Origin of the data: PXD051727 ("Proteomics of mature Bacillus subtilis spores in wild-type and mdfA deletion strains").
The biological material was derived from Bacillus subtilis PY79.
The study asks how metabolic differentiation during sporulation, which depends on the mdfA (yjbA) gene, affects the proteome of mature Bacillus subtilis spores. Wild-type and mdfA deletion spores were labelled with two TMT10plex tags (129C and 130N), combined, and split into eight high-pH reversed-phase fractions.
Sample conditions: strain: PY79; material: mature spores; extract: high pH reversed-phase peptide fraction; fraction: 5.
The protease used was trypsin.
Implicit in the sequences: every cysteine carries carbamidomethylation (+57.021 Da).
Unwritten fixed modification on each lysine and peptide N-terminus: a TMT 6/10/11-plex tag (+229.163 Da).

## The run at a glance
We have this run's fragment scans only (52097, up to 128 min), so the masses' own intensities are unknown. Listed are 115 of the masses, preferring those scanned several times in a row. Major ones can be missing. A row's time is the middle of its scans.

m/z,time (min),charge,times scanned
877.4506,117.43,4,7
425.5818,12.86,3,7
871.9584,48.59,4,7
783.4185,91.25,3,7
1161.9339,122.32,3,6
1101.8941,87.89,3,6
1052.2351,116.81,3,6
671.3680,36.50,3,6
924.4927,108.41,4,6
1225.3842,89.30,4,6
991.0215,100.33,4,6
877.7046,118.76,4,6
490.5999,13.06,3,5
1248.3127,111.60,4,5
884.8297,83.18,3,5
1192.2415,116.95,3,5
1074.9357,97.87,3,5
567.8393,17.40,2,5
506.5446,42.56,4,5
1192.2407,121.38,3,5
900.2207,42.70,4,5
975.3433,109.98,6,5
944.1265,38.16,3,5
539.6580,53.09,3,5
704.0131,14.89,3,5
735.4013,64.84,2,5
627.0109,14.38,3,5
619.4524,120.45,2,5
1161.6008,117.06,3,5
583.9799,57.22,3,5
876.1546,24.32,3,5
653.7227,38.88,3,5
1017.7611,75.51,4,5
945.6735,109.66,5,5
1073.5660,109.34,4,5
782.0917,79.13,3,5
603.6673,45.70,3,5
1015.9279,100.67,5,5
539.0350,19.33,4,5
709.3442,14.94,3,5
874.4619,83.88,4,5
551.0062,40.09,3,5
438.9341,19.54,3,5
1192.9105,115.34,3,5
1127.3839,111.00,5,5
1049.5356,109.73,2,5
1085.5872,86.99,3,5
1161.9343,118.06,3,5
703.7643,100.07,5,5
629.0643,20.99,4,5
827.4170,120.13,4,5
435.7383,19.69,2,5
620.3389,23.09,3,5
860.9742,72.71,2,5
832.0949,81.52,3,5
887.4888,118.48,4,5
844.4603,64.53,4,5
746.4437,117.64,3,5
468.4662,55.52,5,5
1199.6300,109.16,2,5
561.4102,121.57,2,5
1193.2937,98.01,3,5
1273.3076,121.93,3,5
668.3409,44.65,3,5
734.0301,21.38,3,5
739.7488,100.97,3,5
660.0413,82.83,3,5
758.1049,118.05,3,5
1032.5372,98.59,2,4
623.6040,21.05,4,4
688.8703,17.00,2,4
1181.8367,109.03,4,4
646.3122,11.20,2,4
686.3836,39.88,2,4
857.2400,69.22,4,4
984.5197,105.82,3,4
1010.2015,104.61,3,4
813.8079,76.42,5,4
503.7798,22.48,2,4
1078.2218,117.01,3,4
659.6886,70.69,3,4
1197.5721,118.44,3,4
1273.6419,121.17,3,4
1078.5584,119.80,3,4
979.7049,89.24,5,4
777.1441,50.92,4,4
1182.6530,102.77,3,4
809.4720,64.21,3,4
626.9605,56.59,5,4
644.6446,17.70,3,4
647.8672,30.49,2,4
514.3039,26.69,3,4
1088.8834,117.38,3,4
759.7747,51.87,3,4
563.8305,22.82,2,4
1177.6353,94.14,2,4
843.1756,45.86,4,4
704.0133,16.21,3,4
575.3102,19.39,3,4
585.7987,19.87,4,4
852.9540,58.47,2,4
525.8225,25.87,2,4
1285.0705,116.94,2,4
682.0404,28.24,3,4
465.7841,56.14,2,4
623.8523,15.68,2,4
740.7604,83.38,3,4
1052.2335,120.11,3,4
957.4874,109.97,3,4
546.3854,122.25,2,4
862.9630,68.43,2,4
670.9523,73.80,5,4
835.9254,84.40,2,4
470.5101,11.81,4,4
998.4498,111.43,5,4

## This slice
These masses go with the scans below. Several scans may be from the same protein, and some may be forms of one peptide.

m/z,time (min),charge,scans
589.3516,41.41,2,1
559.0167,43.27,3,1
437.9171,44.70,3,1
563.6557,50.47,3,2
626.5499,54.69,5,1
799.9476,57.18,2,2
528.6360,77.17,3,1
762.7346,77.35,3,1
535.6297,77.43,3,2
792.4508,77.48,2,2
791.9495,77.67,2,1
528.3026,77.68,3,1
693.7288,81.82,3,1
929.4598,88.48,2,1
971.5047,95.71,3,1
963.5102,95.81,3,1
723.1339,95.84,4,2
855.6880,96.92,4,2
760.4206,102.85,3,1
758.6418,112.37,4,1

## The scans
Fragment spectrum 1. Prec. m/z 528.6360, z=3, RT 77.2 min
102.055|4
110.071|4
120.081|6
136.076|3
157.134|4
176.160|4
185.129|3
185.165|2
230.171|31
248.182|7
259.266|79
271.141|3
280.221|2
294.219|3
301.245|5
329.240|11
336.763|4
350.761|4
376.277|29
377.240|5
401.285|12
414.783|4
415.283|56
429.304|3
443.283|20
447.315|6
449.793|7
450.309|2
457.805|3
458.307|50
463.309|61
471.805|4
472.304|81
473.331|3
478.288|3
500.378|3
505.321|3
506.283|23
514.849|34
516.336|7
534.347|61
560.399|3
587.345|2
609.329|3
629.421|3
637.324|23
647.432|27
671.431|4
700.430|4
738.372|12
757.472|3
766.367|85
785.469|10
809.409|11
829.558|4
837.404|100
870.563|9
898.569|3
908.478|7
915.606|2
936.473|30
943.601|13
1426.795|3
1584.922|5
Hits:
#1 FEMEAVLASK picked at isotope +1: secure, 99%
Ion assignments: immonium E at 102.055 | immonium F at 120.081 | LA-CO internal at 157.134 | LA internal at 185.129 | intact tag at 230.171 | y1 at 376.277 | b1 at 377.240 | y2 at 463.309 | a2 at 478.288 | b2 at 506.283 | y3-H2O at 516.336 | y3 at 534.347 | a3 at 609.329 | y4-H2O at 629.421 | b3 at 637.324 | y4 at 647.432 | a4 at 738.372 | b4 at 766.367 | a5 at 809.409 | b5 at 837.404 | a6 at 908.478 | b6 at 936.473

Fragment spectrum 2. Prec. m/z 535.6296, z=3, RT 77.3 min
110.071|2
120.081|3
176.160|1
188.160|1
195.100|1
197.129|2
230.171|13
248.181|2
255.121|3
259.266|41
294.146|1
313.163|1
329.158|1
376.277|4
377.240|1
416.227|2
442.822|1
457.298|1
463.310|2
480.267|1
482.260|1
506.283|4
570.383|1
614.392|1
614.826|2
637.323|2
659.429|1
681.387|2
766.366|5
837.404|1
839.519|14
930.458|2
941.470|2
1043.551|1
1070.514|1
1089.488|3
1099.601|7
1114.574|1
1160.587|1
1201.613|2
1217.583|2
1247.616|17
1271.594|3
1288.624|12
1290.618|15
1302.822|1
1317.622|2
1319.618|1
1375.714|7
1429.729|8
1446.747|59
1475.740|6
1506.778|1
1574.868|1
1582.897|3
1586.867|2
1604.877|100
Hits: unknown

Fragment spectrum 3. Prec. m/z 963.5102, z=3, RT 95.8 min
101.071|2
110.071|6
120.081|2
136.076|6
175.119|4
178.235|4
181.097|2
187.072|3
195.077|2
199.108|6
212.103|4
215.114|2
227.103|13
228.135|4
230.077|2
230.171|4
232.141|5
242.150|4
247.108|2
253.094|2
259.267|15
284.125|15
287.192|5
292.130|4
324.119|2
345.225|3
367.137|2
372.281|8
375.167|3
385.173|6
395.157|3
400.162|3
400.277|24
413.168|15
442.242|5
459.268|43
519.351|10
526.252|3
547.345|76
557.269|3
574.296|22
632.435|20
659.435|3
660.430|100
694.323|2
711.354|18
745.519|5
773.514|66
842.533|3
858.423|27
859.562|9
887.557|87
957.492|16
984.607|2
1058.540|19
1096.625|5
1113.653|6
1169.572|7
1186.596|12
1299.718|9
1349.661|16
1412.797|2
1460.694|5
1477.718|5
Hits:
#1 GLFIINPEGELQYQTVFHNNIGR: secure, 99%
Ion assignments: immonium Q at 101.071 | immonium H at 110.071 | immonium F at 120.081 | immonium Y at 136.076 | y1 at 175.119 | EG internal at 187.072 | PE-CO internal at 199.108 | NP internal at 212.103 | y2-NH3 at 215.114 | PE internal at 227.103 | IN internal at 228.135 | intact tag at 230.171 | y2 at 232.141 | LQ internal at 242.150 | PEG internal at 284.125 | b1 at 287.192 | QY internal at 292.130 | y3 at 345.225 | a2 at 372.281 | b2 at 400.277 | PEGE internal at 413.168 | y4-NH3 at 442.242 | y4 at 459.268 | a3 at 519.351 | PEGEL internal at 526.252 | b3 at 547.345 | a4 at 632.435 | b4 at 660.430 | a5 at 745.519 | b5 at 773.514 | a6 at 859.562 | b6 at 887.557 | b7 at 984.607 | b8-NH3 at 1096.625 | b8 at 1113.653 | b10 at 1299.718 | b11 at 1412.797

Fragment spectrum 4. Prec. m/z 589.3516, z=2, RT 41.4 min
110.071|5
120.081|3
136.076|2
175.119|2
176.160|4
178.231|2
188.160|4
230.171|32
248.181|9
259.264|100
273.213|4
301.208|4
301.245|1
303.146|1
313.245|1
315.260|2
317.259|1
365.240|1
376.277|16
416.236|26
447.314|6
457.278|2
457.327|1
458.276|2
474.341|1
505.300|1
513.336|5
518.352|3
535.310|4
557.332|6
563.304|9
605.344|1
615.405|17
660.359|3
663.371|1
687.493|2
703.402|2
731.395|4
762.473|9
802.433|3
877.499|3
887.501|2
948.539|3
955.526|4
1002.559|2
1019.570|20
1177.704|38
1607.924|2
Hits:
#1 ADFPAAK: secure, 99%
Ion assignments: immonium F at 120.081 | intact tag at 230.171 | a1 at 273.213 | b1 at 301.208 | y1 at 376.277 | b2 at 416.236 | y2 at 447.314 | y3 at 518.352 | a3 at 535.310 | b3 at 563.304 | y4 at 615.405 | b4 at 660.359 | a5 at 703.402 | b5 at 731.395 | y5 at 762.473 | b6 at 802.433 | y6 at 877.499 | precursor at 1177.704

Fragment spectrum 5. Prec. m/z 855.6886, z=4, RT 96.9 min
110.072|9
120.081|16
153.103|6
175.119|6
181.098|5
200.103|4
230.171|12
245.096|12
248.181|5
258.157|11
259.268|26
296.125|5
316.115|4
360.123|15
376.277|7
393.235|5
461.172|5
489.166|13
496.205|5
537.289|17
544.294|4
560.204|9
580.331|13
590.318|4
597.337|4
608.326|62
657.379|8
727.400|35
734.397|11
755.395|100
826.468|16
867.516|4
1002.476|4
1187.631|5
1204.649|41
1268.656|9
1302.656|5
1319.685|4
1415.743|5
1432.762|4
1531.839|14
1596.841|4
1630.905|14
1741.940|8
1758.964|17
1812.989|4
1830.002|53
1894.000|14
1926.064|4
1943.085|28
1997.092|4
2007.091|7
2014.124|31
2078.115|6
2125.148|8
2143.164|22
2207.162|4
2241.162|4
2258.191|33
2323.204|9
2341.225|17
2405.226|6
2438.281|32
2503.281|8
Hits:
#1 YGSAFVPM[+15.9949]DEALAQVVIDLSNRPHLEM[+15.9949]R: probable, 90%
Ion assignments: immonium H at 110.072 | immonium F at 120.081 | y1 at 175.119 | intact tag at 230.171 | y2-CH4SO at 258.157 | DEA internal at 316.115 | PM[+15.9949]D internal at 360.123 | b1 at 393.235 | PM[+15.9949]DE internal at 489.166 | b3 at 537.289 | PM[+15.9949]DEA internal at 560.204 | a4 at 580.331 | b4-H2O at 590.318 | b4 at 608.326 | a5 at 727.400 | y6-CH4SO at 734.397 | b5 at 755.395 | y10 at 1268.656 | y11-CH4SO at 1319.685 | y12-CH4SO at 1432.762 | y13-CH4SO at 1531.839 | y14-CH4SO at 1630.905 | y15-CH4SO at 1758.964 | y16-CH4SO at 1830.002 | y16 at 1894.000 | y17-CH4SO at 1943.085 | y17 at 2007.091 | y18-CH4SO at 2014.124 | y18 at 2078.115 | y19-CH4SO at 2143.164 | y19 at 2207.162 | y20-CH4SO at 2258.191 | y21-CH4SO at 2405.226

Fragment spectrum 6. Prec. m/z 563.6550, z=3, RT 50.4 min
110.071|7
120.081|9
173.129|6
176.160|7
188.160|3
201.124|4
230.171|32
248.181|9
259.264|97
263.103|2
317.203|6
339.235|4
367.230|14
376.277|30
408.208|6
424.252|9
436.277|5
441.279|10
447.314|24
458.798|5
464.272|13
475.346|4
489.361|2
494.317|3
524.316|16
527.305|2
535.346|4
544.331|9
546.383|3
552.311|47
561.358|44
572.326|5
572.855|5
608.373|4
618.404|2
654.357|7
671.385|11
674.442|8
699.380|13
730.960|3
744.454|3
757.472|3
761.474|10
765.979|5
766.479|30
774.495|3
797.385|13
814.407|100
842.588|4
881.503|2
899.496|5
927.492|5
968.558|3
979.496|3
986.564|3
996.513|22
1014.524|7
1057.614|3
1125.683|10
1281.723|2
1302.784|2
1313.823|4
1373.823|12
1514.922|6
Hits:
#1 HGQFDLSINAK picked at isotope +1: secure, 99%
Ion assignments: immonium H at 110.071 | immonium F at 120.081 | LS-CO internal at 173.129 | LS internal at 201.124 | intact tag at 230.171 | FD internal at 263.103 | a1 at 339.235 | b1 at 367.230 | y1 at 376.277 | b2 at 424.252 | y2 at 447.314 | a3 at 524.316 | y3-NH3 at 544.331 | b3 at 552.311 | y3 at 561.358 | a4 at 671.385 | y4 at 674.442 | b4 at 699.380 | y5-NH3 at 744.454 | y5 at 761.474 | b5-NH3 at 797.385 | b5 at 814.407 | a6 at 899.496 | b6 at 927.492 | b7-H2O at 996.513 | b7 at 1014.524

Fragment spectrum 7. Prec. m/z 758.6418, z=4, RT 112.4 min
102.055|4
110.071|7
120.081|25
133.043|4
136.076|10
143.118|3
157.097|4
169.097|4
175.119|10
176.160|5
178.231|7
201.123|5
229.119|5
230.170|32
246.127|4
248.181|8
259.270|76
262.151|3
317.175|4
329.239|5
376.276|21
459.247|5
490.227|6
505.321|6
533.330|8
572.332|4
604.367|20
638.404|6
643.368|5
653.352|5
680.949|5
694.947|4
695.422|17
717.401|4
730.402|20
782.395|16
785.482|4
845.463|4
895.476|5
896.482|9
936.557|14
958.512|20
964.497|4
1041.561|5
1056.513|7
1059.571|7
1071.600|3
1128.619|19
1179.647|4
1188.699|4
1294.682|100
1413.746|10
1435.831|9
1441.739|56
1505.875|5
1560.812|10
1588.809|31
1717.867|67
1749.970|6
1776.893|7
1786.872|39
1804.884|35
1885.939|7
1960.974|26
Hits:
#1 SFKDENDFFESVGIVESALFHR: secure, 99%
Ion assignments: immonium E at 102.055 | immonium H at 110.071 | immonium F at 120.081 | VG internal at 157.097 | y1 at 175.119 | VE-CO internal at 201.123 | VE internal at 229.119 | intact tag at 230.170 | y3 at 459.247 | y4 at 572.332 | y5 at 643.368 | y6 at 730.402 | b4 at 936.557 | y8 at 958.512 | y9 at 1071.600 | y10 at 1128.619 | b6 at 1179.647 | b7 at 1294.682 | a8 at 1413.746 | b8 at 1441.739 | a9 at 1560.812 | b9 at 1588.809 | a11 at 1776.893 | b11-H2O at 1786.872 | b11 at 1804.884 | b12-H2O at 1885.939 | b13 at 1960.974

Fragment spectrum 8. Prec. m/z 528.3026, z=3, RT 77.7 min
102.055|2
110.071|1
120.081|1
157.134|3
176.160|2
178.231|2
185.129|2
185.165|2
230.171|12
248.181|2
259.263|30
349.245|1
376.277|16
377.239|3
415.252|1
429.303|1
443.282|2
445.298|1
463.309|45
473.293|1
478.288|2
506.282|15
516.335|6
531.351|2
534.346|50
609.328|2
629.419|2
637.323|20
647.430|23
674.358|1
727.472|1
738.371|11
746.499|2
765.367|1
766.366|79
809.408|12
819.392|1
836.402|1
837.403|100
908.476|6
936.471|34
Hits:
#1 FEMEAVLASK: secure, 99%
Ion assignments: immonium E at 102.055 | immonium F at 120.081 | LA-CO internal at 157.134 | LA internal at 185.129 | intact tag at 230.171 | a1 at 349.245 | y1 at 376.277 | b1 at 377.239 | y2-H2O at 445.298 | y2 at 463.309 | a2 at 478.288 | b2 at 506.282 | y3-H2O at 516.335 | y3 at 534.346 | a3 at 609.328 | y4-H2O at 629.419 | b3 at 637.323 | y4 at 647.430 | a4 at 738.371 | y5 at 746.499 | b4 at 766.366 | a5 at 809.408 | b5-H2O at 819.392 | b5 at 837.403 | a6 at 908.476 | b6 at 936.471

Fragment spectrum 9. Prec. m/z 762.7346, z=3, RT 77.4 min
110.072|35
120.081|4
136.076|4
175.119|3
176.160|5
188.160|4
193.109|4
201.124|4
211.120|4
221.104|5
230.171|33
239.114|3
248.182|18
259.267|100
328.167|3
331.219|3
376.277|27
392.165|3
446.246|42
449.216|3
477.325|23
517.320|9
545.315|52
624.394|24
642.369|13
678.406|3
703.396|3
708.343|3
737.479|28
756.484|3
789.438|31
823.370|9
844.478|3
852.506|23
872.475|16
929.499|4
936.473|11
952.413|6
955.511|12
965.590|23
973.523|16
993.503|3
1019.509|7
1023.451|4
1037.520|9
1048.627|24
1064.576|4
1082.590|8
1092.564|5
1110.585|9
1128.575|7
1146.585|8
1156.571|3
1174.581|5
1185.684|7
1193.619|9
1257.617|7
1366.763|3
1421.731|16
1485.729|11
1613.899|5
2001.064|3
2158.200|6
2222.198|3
Hits:
#1 TDVPFM[+15.9949]THM[+15.9949]LDLFTK: secure, 99%
Ion assignments: immonium H at 110.072 | immonium F at 120.081 | TH-CO internal at 211.120 | TH-H2O internal at 221.104 | intact tag at 230.171 | TH internal at 239.114 | b1 at 331.219 | y1 at 376.277 | PFM[+15.9949] internal at 392.165 | b2 at 446.246 | y2 at 477.325 | a3 at 517.320 | b3 at 545.315 | y3 at 624.394 | b4 at 642.369 | y4 at 737.479 | b5 at 789.438 | y5 at 852.506 | b6-CH4SO at 872.475 | b6 at 936.473 | y6 at 965.590 | b7-CH4SO at 973.523 | b7-H2O at 1019.509 | b7 at 1037.520 | y7-CH4SO at 1048.627 | b8-CH4SO at 1110.585 | a8 at 1146.585 | b8-H2O at 1156.571 | b8 at 1174.581 | y8-CH4SO at 1185.684 | b9-CH4SO at 1257.617 | b11-CH4SO at 1485.729

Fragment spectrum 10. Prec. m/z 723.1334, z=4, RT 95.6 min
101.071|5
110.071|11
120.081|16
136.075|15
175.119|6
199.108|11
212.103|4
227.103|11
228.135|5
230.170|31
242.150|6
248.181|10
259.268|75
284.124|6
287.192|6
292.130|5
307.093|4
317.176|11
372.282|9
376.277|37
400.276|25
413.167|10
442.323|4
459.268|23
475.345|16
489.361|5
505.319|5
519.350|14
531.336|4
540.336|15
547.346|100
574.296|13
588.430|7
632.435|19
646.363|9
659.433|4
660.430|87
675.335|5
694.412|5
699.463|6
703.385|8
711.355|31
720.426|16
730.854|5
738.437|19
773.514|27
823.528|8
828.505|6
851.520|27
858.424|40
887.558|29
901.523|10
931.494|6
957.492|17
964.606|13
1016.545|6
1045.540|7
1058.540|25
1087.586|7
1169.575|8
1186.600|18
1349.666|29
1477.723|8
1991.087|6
Compared with scan 3, this peptide measures about 1.00 Da heavier. Recurring here: that scan's b1, b2, b3, b4, b5, b6, y1 and y4.
Hits:
#1 GLFIINPEGELQYQTVFHN[+0.9840]NIGR: secure, 98%
Ion assignments: immonium Q at 101.071 | immonium H at 110.071 | immonium F at 120.081 | immonium Y at 136.075 | y1 at 175.119 | PE-CO internal at 199.108 | NP internal at 212.103 | PE internal at 227.103 | IN internal at 228.135 | intact tag at 230.170 | LQ internal at 242.150 | PEG internal at 284.124 | b1 at 287.192 | QY internal at 292.130 | a2 at 372.282 | b2 at 400.276 | PEGE internal at 413.167 | y4 at 459.268 | a3 at 519.350 | b3 at 547.346 | y5 at 574.296 | a4 at 632.435 | b4 at 660.430 | y11++ at 675.335 | y6 at 711.355 | y12-NH3++ at 730.854 | b5 at 773.514 | y7 at 858.424 | b6 at 887.558 | y8 at 957.492 | y9 at 1058.540 | y10-NH3 at 1169.575 | y10 at 1186.600 | y11 at 1349.666 | y12 at 1477.723

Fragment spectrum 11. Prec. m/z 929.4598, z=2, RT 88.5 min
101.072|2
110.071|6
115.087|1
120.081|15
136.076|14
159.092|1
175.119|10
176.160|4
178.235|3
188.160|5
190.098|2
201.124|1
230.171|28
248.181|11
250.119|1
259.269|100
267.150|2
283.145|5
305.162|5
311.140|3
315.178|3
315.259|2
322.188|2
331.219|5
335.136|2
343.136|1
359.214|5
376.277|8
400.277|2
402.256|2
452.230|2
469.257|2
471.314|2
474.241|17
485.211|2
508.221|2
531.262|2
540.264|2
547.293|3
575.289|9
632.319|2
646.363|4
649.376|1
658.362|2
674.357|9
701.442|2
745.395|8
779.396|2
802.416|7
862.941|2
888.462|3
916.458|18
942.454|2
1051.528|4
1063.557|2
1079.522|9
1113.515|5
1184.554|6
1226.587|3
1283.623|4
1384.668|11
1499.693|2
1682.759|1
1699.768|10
Hits:
#1 EDTVAGNYFYFFR: probable, 90%
Ion assignments: immonium F at 120.081 | immonium Y at 136.076 | y1 at 175.119 | TV internal at 201.124 | intact tag at 230.171 | YF-CO internal at 283.145 | y2-NH3 at 305.162 | YF internal at 311.140 | y2 at 322.188 | a1 at 331.219 | GNY internal at 335.136 | b1 at 359.214 | y3-NH3 at 452.230 | y3 at 469.257 | b2 at 474.241 | a3 at 547.293 | b3 at 575.289 | y4 at 632.319 | a4 at 646.363 | b4 at 674.357 | b5 at 745.395 | y5 at 779.396 | b6 at 802.416 | a7 at 888.462 | b7 at 916.458 | y6 at 942.454 | a8 at 1051.528 | b8 at 1079.522 | y8 at 1113.515 | y9 at 1184.554 | b9 at 1226.587 | y10 at 1283.623 | y11 at 1384.668 | y12 at 1499.693

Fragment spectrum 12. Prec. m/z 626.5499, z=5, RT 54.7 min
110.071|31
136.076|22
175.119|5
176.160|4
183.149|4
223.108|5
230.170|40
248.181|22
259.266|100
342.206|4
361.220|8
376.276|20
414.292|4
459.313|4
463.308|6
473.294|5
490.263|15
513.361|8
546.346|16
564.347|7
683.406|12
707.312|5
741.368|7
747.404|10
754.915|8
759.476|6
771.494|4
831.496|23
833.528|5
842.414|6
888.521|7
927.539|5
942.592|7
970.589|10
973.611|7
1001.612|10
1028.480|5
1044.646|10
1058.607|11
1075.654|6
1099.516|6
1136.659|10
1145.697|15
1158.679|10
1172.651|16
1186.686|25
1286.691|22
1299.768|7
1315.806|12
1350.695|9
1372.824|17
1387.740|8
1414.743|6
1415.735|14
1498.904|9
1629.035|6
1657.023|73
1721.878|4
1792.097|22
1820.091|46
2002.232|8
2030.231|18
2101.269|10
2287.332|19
Hits:
#1 KEN[+0.9840]GLGQLKYPLAADTNHEVSR: secure, 98%
Ion assignments: immonium H at 110.071 | immonium Y at 136.076 | y1 at 175.119 | intact tag at 230.170 | y3 at 361.220 | y4 at 490.263 | y6 at 741.368 | b3 at 831.496 | y7 at 842.414 | b4 at 888.521 | a5 at 973.611 | b5 at 1001.612 | y9 at 1028.480 | y10 at 1099.516 | b7 at 1186.686 | b8 at 1299.768 | a9 at 1629.035 | b9 at 1657.023 | a10 at 1792.097 | b10 at 1820.091 | a12 at 2002.232 | b12 at 2030.231 | b13 at 2101.269 | b15 at 2287.332

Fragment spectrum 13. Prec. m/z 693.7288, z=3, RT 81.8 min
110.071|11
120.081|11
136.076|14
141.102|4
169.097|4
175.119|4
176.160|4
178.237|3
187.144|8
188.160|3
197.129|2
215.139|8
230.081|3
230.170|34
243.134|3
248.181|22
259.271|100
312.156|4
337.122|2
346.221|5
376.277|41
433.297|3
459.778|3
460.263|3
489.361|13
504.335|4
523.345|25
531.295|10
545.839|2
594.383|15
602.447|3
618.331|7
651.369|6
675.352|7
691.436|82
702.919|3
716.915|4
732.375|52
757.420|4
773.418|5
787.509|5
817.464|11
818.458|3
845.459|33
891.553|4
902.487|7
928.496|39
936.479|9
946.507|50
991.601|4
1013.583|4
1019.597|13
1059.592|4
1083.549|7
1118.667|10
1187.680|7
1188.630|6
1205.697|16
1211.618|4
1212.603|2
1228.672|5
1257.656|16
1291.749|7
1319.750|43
Hits:
#1 TEASGGITLESLPAFK: secure, 99%
Ion assignments: immonium F at 120.081 | PA-CO internal at 141.102 | PA internal at 169.097 | IT-CO internal at 187.144 | IT-H2O internal at 197.129 | IT internal at 215.139 | intact tag at 230.170 | LE internal at 243.134 | y4++ at 346.221 | y1 at 376.277 | b2 at 460.263 | y2 at 523.345 | b3 at 531.295 | y3 at 594.383 | b4 at 618.331 | b5 at 675.352 | y4 at 691.436 | y11++ at 702.919 | b6 at 732.375 | a7 at 817.464 | b7 at 845.459 | y6 at 891.553 | b8-H2O at 928.496 | b8 at 946.507 | b9 at 1059.592 | b10 at 1188.630 | b11-H2O at 1257.656

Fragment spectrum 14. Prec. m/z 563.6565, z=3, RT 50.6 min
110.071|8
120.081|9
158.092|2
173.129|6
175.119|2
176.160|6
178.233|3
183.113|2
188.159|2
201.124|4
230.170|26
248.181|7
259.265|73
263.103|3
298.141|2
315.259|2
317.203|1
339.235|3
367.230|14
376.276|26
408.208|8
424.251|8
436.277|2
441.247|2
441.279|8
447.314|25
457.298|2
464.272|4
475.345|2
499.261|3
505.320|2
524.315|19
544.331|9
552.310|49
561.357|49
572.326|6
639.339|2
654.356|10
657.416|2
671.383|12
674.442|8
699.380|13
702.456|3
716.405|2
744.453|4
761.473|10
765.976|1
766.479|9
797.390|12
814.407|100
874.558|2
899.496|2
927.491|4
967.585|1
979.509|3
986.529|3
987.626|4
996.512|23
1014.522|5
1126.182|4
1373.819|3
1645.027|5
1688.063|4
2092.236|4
Hits:
#1 HGQFDLSINAK picked at isotope +1: secure, 99%
Ion assignments: immonium H at 110.071 | immonium F at 120.081 | LS-CO internal at 173.129 | LS-H2O internal at 183.113 | LS internal at 201.124 | intact tag at 230.170 | FD internal at 263.103 | a1 at 339.235 | b1 at 367.230 | y1 at 376.276 | b2 at 424.251 | y10+++ at 441.247 | y2 at 447.314 | a3 at 524.315 | y3-NH3 at 544.331 | b3 at 552.310 | y3 at 561.357 | y4-NH3 at 657.416 | a4 at 671.383 | y4 at 674.442 | b4 at 699.380 | y5-NH3 at 744.453 | y5 at 761.473 | b5 at 814.407 | y6 at 874.558 | a6 at 899.496 | b6 at 927.491 | a7 at 986.529 | b7-H2O at 996.512 | b7 at 1014.522

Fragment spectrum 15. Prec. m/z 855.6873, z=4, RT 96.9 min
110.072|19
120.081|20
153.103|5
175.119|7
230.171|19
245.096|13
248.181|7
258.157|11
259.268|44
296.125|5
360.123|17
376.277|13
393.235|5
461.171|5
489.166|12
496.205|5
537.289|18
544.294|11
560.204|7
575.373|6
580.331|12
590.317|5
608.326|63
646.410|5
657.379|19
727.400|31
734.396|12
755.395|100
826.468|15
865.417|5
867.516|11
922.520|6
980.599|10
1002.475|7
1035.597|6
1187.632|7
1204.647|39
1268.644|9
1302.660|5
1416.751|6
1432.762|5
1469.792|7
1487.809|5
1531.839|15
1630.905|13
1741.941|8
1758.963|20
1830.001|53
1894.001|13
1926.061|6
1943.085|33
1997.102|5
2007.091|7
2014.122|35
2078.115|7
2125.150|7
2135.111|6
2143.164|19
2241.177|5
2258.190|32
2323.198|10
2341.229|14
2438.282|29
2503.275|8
Same precursor as scan 5 and at about the same time. Recurring here: scan 5's b1, b3, b4, b5, y1, y16, y17 and y18.
Hits:
#1 YGSAFVPM[+15.9949]DEALAQVVIDLSNRPHLEM[+15.9949]R: probable, 90%
Ion assignments: immonium H at 110.072 | immonium F at 120.081 | y1 at 175.119 | intact tag at 230.171 | y2-CH4SO at 258.157 | PM[+15.9949]D internal at 360.123 | b1 at 393.235 | PM[+15.9949]DE internal at 489.166 | b3 at 537.289 | PM[+15.9949]DEA internal at 560.204 | a4 at 580.331 | b4-H2O at 590.317 | b4 at 608.326 | a5 at 727.400 | y6-CH4SO at 734.396 | b5 at 755.395 | y12-CH4SO at 1432.762 | y13-CH4SO at 1531.839 | y14-CH4SO at 1630.905 | y15-CH4SO at 1758.963 | y16-CH4SO at 1830.001 | y16 at 1894.001 | y17-CH4SO at 1943.085 | y17 at 2007.091 | y18-CH4SO at 2014.122 | y18 at 2078.115 | y19-CH4SO at 2143.164 | y20-CH4SO at 2258.190

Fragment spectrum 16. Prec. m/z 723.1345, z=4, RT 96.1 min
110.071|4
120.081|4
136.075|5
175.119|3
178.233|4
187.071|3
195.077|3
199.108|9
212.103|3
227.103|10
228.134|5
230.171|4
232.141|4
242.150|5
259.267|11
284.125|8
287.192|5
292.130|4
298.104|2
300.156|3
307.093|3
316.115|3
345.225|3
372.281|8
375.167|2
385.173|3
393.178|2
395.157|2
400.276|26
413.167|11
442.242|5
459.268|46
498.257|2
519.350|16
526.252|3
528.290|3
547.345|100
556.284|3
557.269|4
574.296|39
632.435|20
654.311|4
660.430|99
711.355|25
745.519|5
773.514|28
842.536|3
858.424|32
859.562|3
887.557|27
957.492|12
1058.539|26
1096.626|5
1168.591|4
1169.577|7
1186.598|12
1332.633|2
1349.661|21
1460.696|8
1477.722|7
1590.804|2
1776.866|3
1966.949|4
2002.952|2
Same precursor as scan 10. Recurring here: scan 10's y5, y6, y7, y8, y9, y10, y11 and y12.
Hits:
#1 GLFIINPEGELQYQTVFHN[+0.9840]NIGR: secure, 99%
Ion assignments: immonium H at 110.071 | immonium F at 120.081 | immonium Y at 136.075 | y1 at 175.119 | EG internal at 187.071 | PE-CO internal at 199.108 | NP internal at 212.103 | PE internal at 227.103 | IN internal at 228.134 | intact tag at 230.171 | y2 at 232.141 | LQ internal at 242.150 | PEG internal at 284.125 | b1 at 287.192 | QY internal at 292.130 | EGE-H2O internal at 298.104 | GEL internal at 300.156 | EGE internal at 316.115 | y3 at 345.225 | a2 at 372.281 | YQT-H2O internal at 375.167 | YQT internal at 393.178 | b2 at 400.276 | PEGE internal at 413.167 | y4-NH3 at 442.242 | y4 at 459.268 | a3 at 519.350 | PEGEL internal at 526.252 | b3 at 547.345 | y5-NH3 at 557.269 | y5 at 574.296 | a4 at 632.435 | PEGELQ internal at 654.311 | b4 at 660.430 | y6 at 711.355 | a5 at 745.519 | b5 at 773.514 | y7 at 858.424 | a6 at 859.562 | b6 at 887.557 | y8 at 957.492 | y9 at 1058.539 | b8-NH3 at 1096.626 | y10-H2O at 1168.591 | y10-NH3 at 1169.577 | y10 at 1186.598 | y11-NH3 at 1332.633 | y11 at 1349.661 | y12-NH3 at 1460.696 | y12 at 1477.722 | y13 at 1590.804 | y15 at 1776.866 | y17 at 2002.952

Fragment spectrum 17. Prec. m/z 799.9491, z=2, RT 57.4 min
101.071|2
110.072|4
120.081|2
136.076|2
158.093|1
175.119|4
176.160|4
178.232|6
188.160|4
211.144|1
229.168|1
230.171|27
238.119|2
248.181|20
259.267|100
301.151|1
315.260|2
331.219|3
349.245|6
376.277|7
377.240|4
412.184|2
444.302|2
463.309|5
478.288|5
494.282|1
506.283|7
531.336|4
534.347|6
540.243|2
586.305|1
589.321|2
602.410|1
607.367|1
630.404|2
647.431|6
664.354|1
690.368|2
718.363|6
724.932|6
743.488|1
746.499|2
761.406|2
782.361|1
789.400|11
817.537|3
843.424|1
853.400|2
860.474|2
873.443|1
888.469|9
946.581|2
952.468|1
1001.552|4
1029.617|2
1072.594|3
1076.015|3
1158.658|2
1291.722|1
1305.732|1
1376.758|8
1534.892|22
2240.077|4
Relative to scan 8, the neutral mass is about 16.00 Da heavier. The peaks in common include scan 8's b1, b2, y1, y2, y3, y4 and y5. Shifted by that mass: scan 8's b4 to 782.361, b5 to 853.400, b6 to 952.468.
Hits:
#1 FEM[+15.9949]EAVLASK: secure, 99%
Ion assignments: immonium F at 120.081 | intact tag at 230.171 | a1 at 349.245 | y1 at 376.277 | b1 at 377.240 | y2 at 463.309 | a2 at 478.288 | b2 at 506.283 | y3 at 534.347 | b3-CH4SO at 589.321 | y4-NH3 at 630.404 | y4 at 647.431 | b4-CH4SO at 718.363 | y5 at 746.499 | b4 at 782.361 | b5-CH4SO at 789.400 | y6 at 817.537 | b5 at 853.400 | b6-CH4SO at 888.469 | y7 at 946.581 | b6 at 952.468 | b7-CH4SO at 1001.552 | y8-CH4SO at 1029.617 | b8-CH4SO at 1072.594 | y9-CH4SO at 1158.658

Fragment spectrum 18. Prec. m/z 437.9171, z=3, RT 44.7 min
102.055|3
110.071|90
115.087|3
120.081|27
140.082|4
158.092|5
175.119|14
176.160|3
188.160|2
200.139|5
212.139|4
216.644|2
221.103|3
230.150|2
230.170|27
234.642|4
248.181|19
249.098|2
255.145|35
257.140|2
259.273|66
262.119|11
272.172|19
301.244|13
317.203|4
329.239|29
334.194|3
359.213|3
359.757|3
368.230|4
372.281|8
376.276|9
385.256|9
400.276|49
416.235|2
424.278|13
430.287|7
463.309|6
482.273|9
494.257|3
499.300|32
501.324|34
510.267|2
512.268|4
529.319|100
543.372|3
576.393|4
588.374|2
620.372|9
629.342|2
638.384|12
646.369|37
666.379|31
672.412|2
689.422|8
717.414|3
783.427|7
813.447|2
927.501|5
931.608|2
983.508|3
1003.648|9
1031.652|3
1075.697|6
Hits:
#1 VAEHFNLPR: secure, 99%
Ion assignments: immonium E at 102.055 | immonium H at 110.071 | immonium F at 120.081 | y1-NH3 at 158.092 | y1 at 175.119 | intact tag at 230.170 | y2-NH3 at 255.145 | FN internal at 262.119 | y2 at 272.172 | a1 at 301.244 | b1 at 329.239 | y3-NH3 at 368.230 | a2 at 372.281 | y3 at 385.256 | b2 at 400.276 | y4-NH3 at 482.273 | y4 at 499.300 | a3 at 501.324 | b3 at 529.319 | y5-NH3 at 629.342 | a4 at 638.384 | y5 at 646.369 | b4 at 666.379 | y6 at 783.427 | b5 at 813.447 | y8 at 983.508

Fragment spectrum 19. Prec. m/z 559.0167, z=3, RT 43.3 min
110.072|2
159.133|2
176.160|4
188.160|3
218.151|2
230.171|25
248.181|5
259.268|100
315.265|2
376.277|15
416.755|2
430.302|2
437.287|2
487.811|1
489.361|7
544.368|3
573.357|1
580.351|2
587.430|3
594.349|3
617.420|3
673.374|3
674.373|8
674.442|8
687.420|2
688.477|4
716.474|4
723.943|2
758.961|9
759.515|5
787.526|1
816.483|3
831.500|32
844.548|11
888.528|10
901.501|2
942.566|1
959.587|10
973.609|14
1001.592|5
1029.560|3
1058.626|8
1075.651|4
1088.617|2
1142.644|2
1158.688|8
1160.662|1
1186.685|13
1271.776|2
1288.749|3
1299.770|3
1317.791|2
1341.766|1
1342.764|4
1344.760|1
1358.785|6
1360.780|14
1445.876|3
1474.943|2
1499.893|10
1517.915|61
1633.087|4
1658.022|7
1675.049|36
Against scan 12, this peptide measures about 1453.68 Da lighter. The peaks in common include that scan's b3, b4, b7 and b8.
Hits:
#1 KEN[+0.9840]GLGQLK: secure, 99%
Ion assignments: intact tag at 230.171 | y1 at 376.277 | y2 at 489.361 | b1 at 587.430 | y3 at 617.420 | y4 at 674.442 | a2 at 688.477 | b2 at 716.474 | y5 at 787.526 | b3 at 831.500 | y6 at 844.548 | b4 at 888.528 | b6 at 1058.626 | y8 at 1088.617 | a7 at 1158.688 | b7 at 1186.685 | a8 at 1271.776 | b8 at 1299.770 | precursor at 1675.049

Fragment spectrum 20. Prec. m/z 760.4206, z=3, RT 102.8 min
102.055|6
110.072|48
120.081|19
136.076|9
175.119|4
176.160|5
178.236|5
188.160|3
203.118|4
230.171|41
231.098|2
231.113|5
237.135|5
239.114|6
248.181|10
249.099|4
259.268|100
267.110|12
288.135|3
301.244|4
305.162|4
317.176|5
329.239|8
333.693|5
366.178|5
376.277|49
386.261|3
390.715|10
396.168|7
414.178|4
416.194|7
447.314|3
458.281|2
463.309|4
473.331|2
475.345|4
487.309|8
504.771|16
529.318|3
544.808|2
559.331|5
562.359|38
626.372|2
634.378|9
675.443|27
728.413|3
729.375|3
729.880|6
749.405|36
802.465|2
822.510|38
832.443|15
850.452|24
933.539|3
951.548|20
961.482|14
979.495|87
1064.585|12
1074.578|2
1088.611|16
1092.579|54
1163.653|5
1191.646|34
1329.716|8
Hits:
#1 VGTFDTELVHEFLWK: secure, 99%
Ion assignments: immonium E at 102.055 | immonium H at 110.072 | immonium F at 120.081 | intact tag at 230.171 | TE internal at 231.098 | VH internal at 237.135 | HE-CO internal at 239.114 | HE-H2O internal at 249.099 | HE internal at 267.110 | a1 at 301.244 | b1 at 329.239 | VHE internal at 366.178 | y1 at 376.277 | b2 at 386.261 | HEF-H2O internal at 396.168 | HEF internal at 414.178 | b3 at 487.309 | y6++ at 544.808 | y2 at 562.359 | b4 at 634.378 | y3 at 675.443 | b11++ at 729.375 | b5 at 749.405 | y4 at 822.510 | b6-H2O at 832.443 | b6 at 850.452 | y5-H2O at 933.539 | y5 at 951.548 | b7-H2O at 961.482 | b7 at 979.495 | a8 at 1064.585 | b8-H2O at 1074.578 | y6 at 1088.611 | b8 at 1092.579 | a9 at 1163.653 | b9 at 1191.646

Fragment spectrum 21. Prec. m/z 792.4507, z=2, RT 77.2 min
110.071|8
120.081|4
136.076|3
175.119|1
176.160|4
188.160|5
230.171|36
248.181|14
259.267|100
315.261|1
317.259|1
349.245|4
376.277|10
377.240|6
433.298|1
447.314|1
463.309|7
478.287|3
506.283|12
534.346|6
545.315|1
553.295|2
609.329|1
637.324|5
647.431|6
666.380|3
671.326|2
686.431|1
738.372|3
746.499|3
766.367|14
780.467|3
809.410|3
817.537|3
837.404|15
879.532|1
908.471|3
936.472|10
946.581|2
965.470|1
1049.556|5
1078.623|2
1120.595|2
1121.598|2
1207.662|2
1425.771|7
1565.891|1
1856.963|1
Hits:
#1 FEMEAVLASK picked at isotope +1: secure, 99%
Ion assignments: immonium F at 120.081 | intact tag at 230.171 | a1 at 349.245 | y1 at 376.277 | b1 at 377.240 | y2 at 463.309 | a2 at 478.287 | b2 at 506.283 | y3 at 534.346 | a3 at 609.329 | b3 at 637.324 | y4 at 647.431 | a4 at 738.372 | y5 at 746.499 | b4 at 766.367 | a5 at 809.410 | y6 at 817.537 | b5 at 837.404 | a6 at 908.471 | b6 at 936.472 | y7 at 946.581 | b7 at 1049.556 | b8 at 1120.595 | b8 13C at 1121.598

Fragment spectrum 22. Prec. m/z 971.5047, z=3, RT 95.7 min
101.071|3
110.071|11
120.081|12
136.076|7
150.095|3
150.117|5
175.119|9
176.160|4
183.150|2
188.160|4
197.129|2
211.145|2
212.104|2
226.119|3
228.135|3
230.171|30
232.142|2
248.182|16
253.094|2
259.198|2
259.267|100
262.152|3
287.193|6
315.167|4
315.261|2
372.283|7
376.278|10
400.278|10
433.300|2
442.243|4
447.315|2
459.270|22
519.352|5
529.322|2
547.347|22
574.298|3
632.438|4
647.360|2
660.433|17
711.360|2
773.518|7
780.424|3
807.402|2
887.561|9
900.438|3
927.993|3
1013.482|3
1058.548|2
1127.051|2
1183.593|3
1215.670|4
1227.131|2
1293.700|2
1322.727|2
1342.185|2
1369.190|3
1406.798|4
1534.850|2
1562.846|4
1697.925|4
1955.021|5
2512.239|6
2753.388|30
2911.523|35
Hits:
#1 GLFIINPEGELQYQTVFHNNIGR plus an aluminium ion in place of three protons (+23.958 Da), site not determined: uncertain, 40%
Ion assignments: immonium Q at 101.071 | immonium H at 110.071 | immonium F at 120.081 | immonium Y at 136.076 | y1 at 175.119 | intact tag at 230.171 | y2 at 232.142 | a1 at 259.198 | b1 at 287.193 | a2 at 372.283 | b2 at 400.278 | y4-NH3 at 442.243 | y4 at 459.270 | a3 at 519.352 | b3 at 547.347 | a4 at 632.438 | b4 at 660.433 | b5 at 773.518 | b6 at 887.561 | y15++ at 900.438 | y17++ at 1013.482 | y19++ at 1127.051 | y20++ at 1183.593

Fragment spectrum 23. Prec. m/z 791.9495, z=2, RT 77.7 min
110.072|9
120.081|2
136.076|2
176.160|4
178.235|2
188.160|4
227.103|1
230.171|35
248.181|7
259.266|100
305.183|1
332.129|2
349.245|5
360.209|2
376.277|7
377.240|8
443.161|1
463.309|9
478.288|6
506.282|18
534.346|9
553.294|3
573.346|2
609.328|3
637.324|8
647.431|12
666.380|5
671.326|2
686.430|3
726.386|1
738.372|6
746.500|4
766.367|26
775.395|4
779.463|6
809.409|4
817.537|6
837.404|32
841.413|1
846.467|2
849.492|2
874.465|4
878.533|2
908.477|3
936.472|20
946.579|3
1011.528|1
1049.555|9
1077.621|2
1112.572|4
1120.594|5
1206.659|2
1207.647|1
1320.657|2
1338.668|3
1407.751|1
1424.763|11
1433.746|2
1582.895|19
Same neutral mass as scan 8, in a different charge state and at about the same time. The peaks in common include scan 8's b4, b5, b6, y1, y2, y3, y4 and y5.
Hits:
#1 FEMEAVLASK: secure, 99%
Ion assignments: immonium F at 120.081 | intact tag at 230.171 | MEA internal at 332.129 | a1 at 349.245 | y1 at 376.277 | b1 at 377.240 | y2 at 463.309 | a2 at 478.288 | b2 at 506.282 | y3 at 534.346 | a3 at 609.328 | b3 at 637.324 | y4 at 647.431 | a4 at 738.372 | y5 at 746.500 | b4 at 766.367 | a5 at 809.409 | y6 at 817.537 | b5 at 837.404 | a6 at 908.477 | b6 at 936.472 | y7 at 946.579 | b7 at 1049.555 | y8 at 1077.621 | b8 at 1120.594 | y9 at 1206.659 | precursor at 1582.895

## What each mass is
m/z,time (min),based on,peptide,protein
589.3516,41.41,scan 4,ADFPAAK,hisB
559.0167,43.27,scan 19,KEN[+0.9840]GLGQLK,ykuU
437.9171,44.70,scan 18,VAEHFNLPR,hepS
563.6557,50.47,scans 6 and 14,HGQFDLSINAK picked at isotope +1,hisB
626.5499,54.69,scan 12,KEN[+0.9840]GLGQLKYPLAADTNHEVSR,ykuU
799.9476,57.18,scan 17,FEM[+15.9949]EAVLASK,ykuU
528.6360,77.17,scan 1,FEMEAVLASK picked at isotope +1,ykuU
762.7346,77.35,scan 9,TDVPFM[+15.9949]THM[+15.9949]LDLFTK,hisB
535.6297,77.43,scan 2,unassigned,-
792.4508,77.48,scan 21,FEMEAVLASK picked at isotope +1,ykuU
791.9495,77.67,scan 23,FEMEAVLASK,ykuU
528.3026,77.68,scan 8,FEMEAVLASK,ykuU
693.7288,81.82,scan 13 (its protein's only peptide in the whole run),TEASGGITLESLPAFK,nadC (rests on one peptide)
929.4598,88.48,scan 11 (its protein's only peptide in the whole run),EDTVAGNYFYFFR,ytpQ (rests on one peptide)
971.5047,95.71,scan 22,GLFIINPEGELQYQTVFHNNIGR + an aluminium ion in place of three protons (+23.958 Da) (site open) (only a guess),"ykuU, if the peptide is right"
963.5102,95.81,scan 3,GLFIINPEGELQYQTVFHNNIGR,ykuU
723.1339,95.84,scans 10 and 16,GLFIINPEGELQYQTVFHN[+0.9840]NIGR,ykuU
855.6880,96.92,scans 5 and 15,YGSAFVPM[+15.9949]DEALAQVVIDLSNRPHLEM[+15.9949]R,hisB
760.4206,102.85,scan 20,VGTFDTELVHEFLWK,hisB
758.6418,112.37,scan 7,SFKDENDFFESVGIVESALFHR,hepS

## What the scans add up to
- Scans 1, 3, 8, 10, 12, 16, 17, 19, 21 and 23: 4 peptides of Putative peroxiredoxin YkuU (ykuU, O34564). These scans cover residues 13-22, 93-114 and 129-151 of its 180 residues. Scan 22 may belong here too.
- Scans 4, 5, 6, 9, 14, 15 and 20: 5 peptides of Imidazoleglycerol-phosphate dehydratase (hisB, O34683). These scans cover residues 31-56 and 91-140 of its 194 residues.
- Scans 7 and 18: 2 peptides of Heptaprenyl diphosphate synthase component 1 (hepS, P31112). These scans cover residues 137-167 of its 251 residues.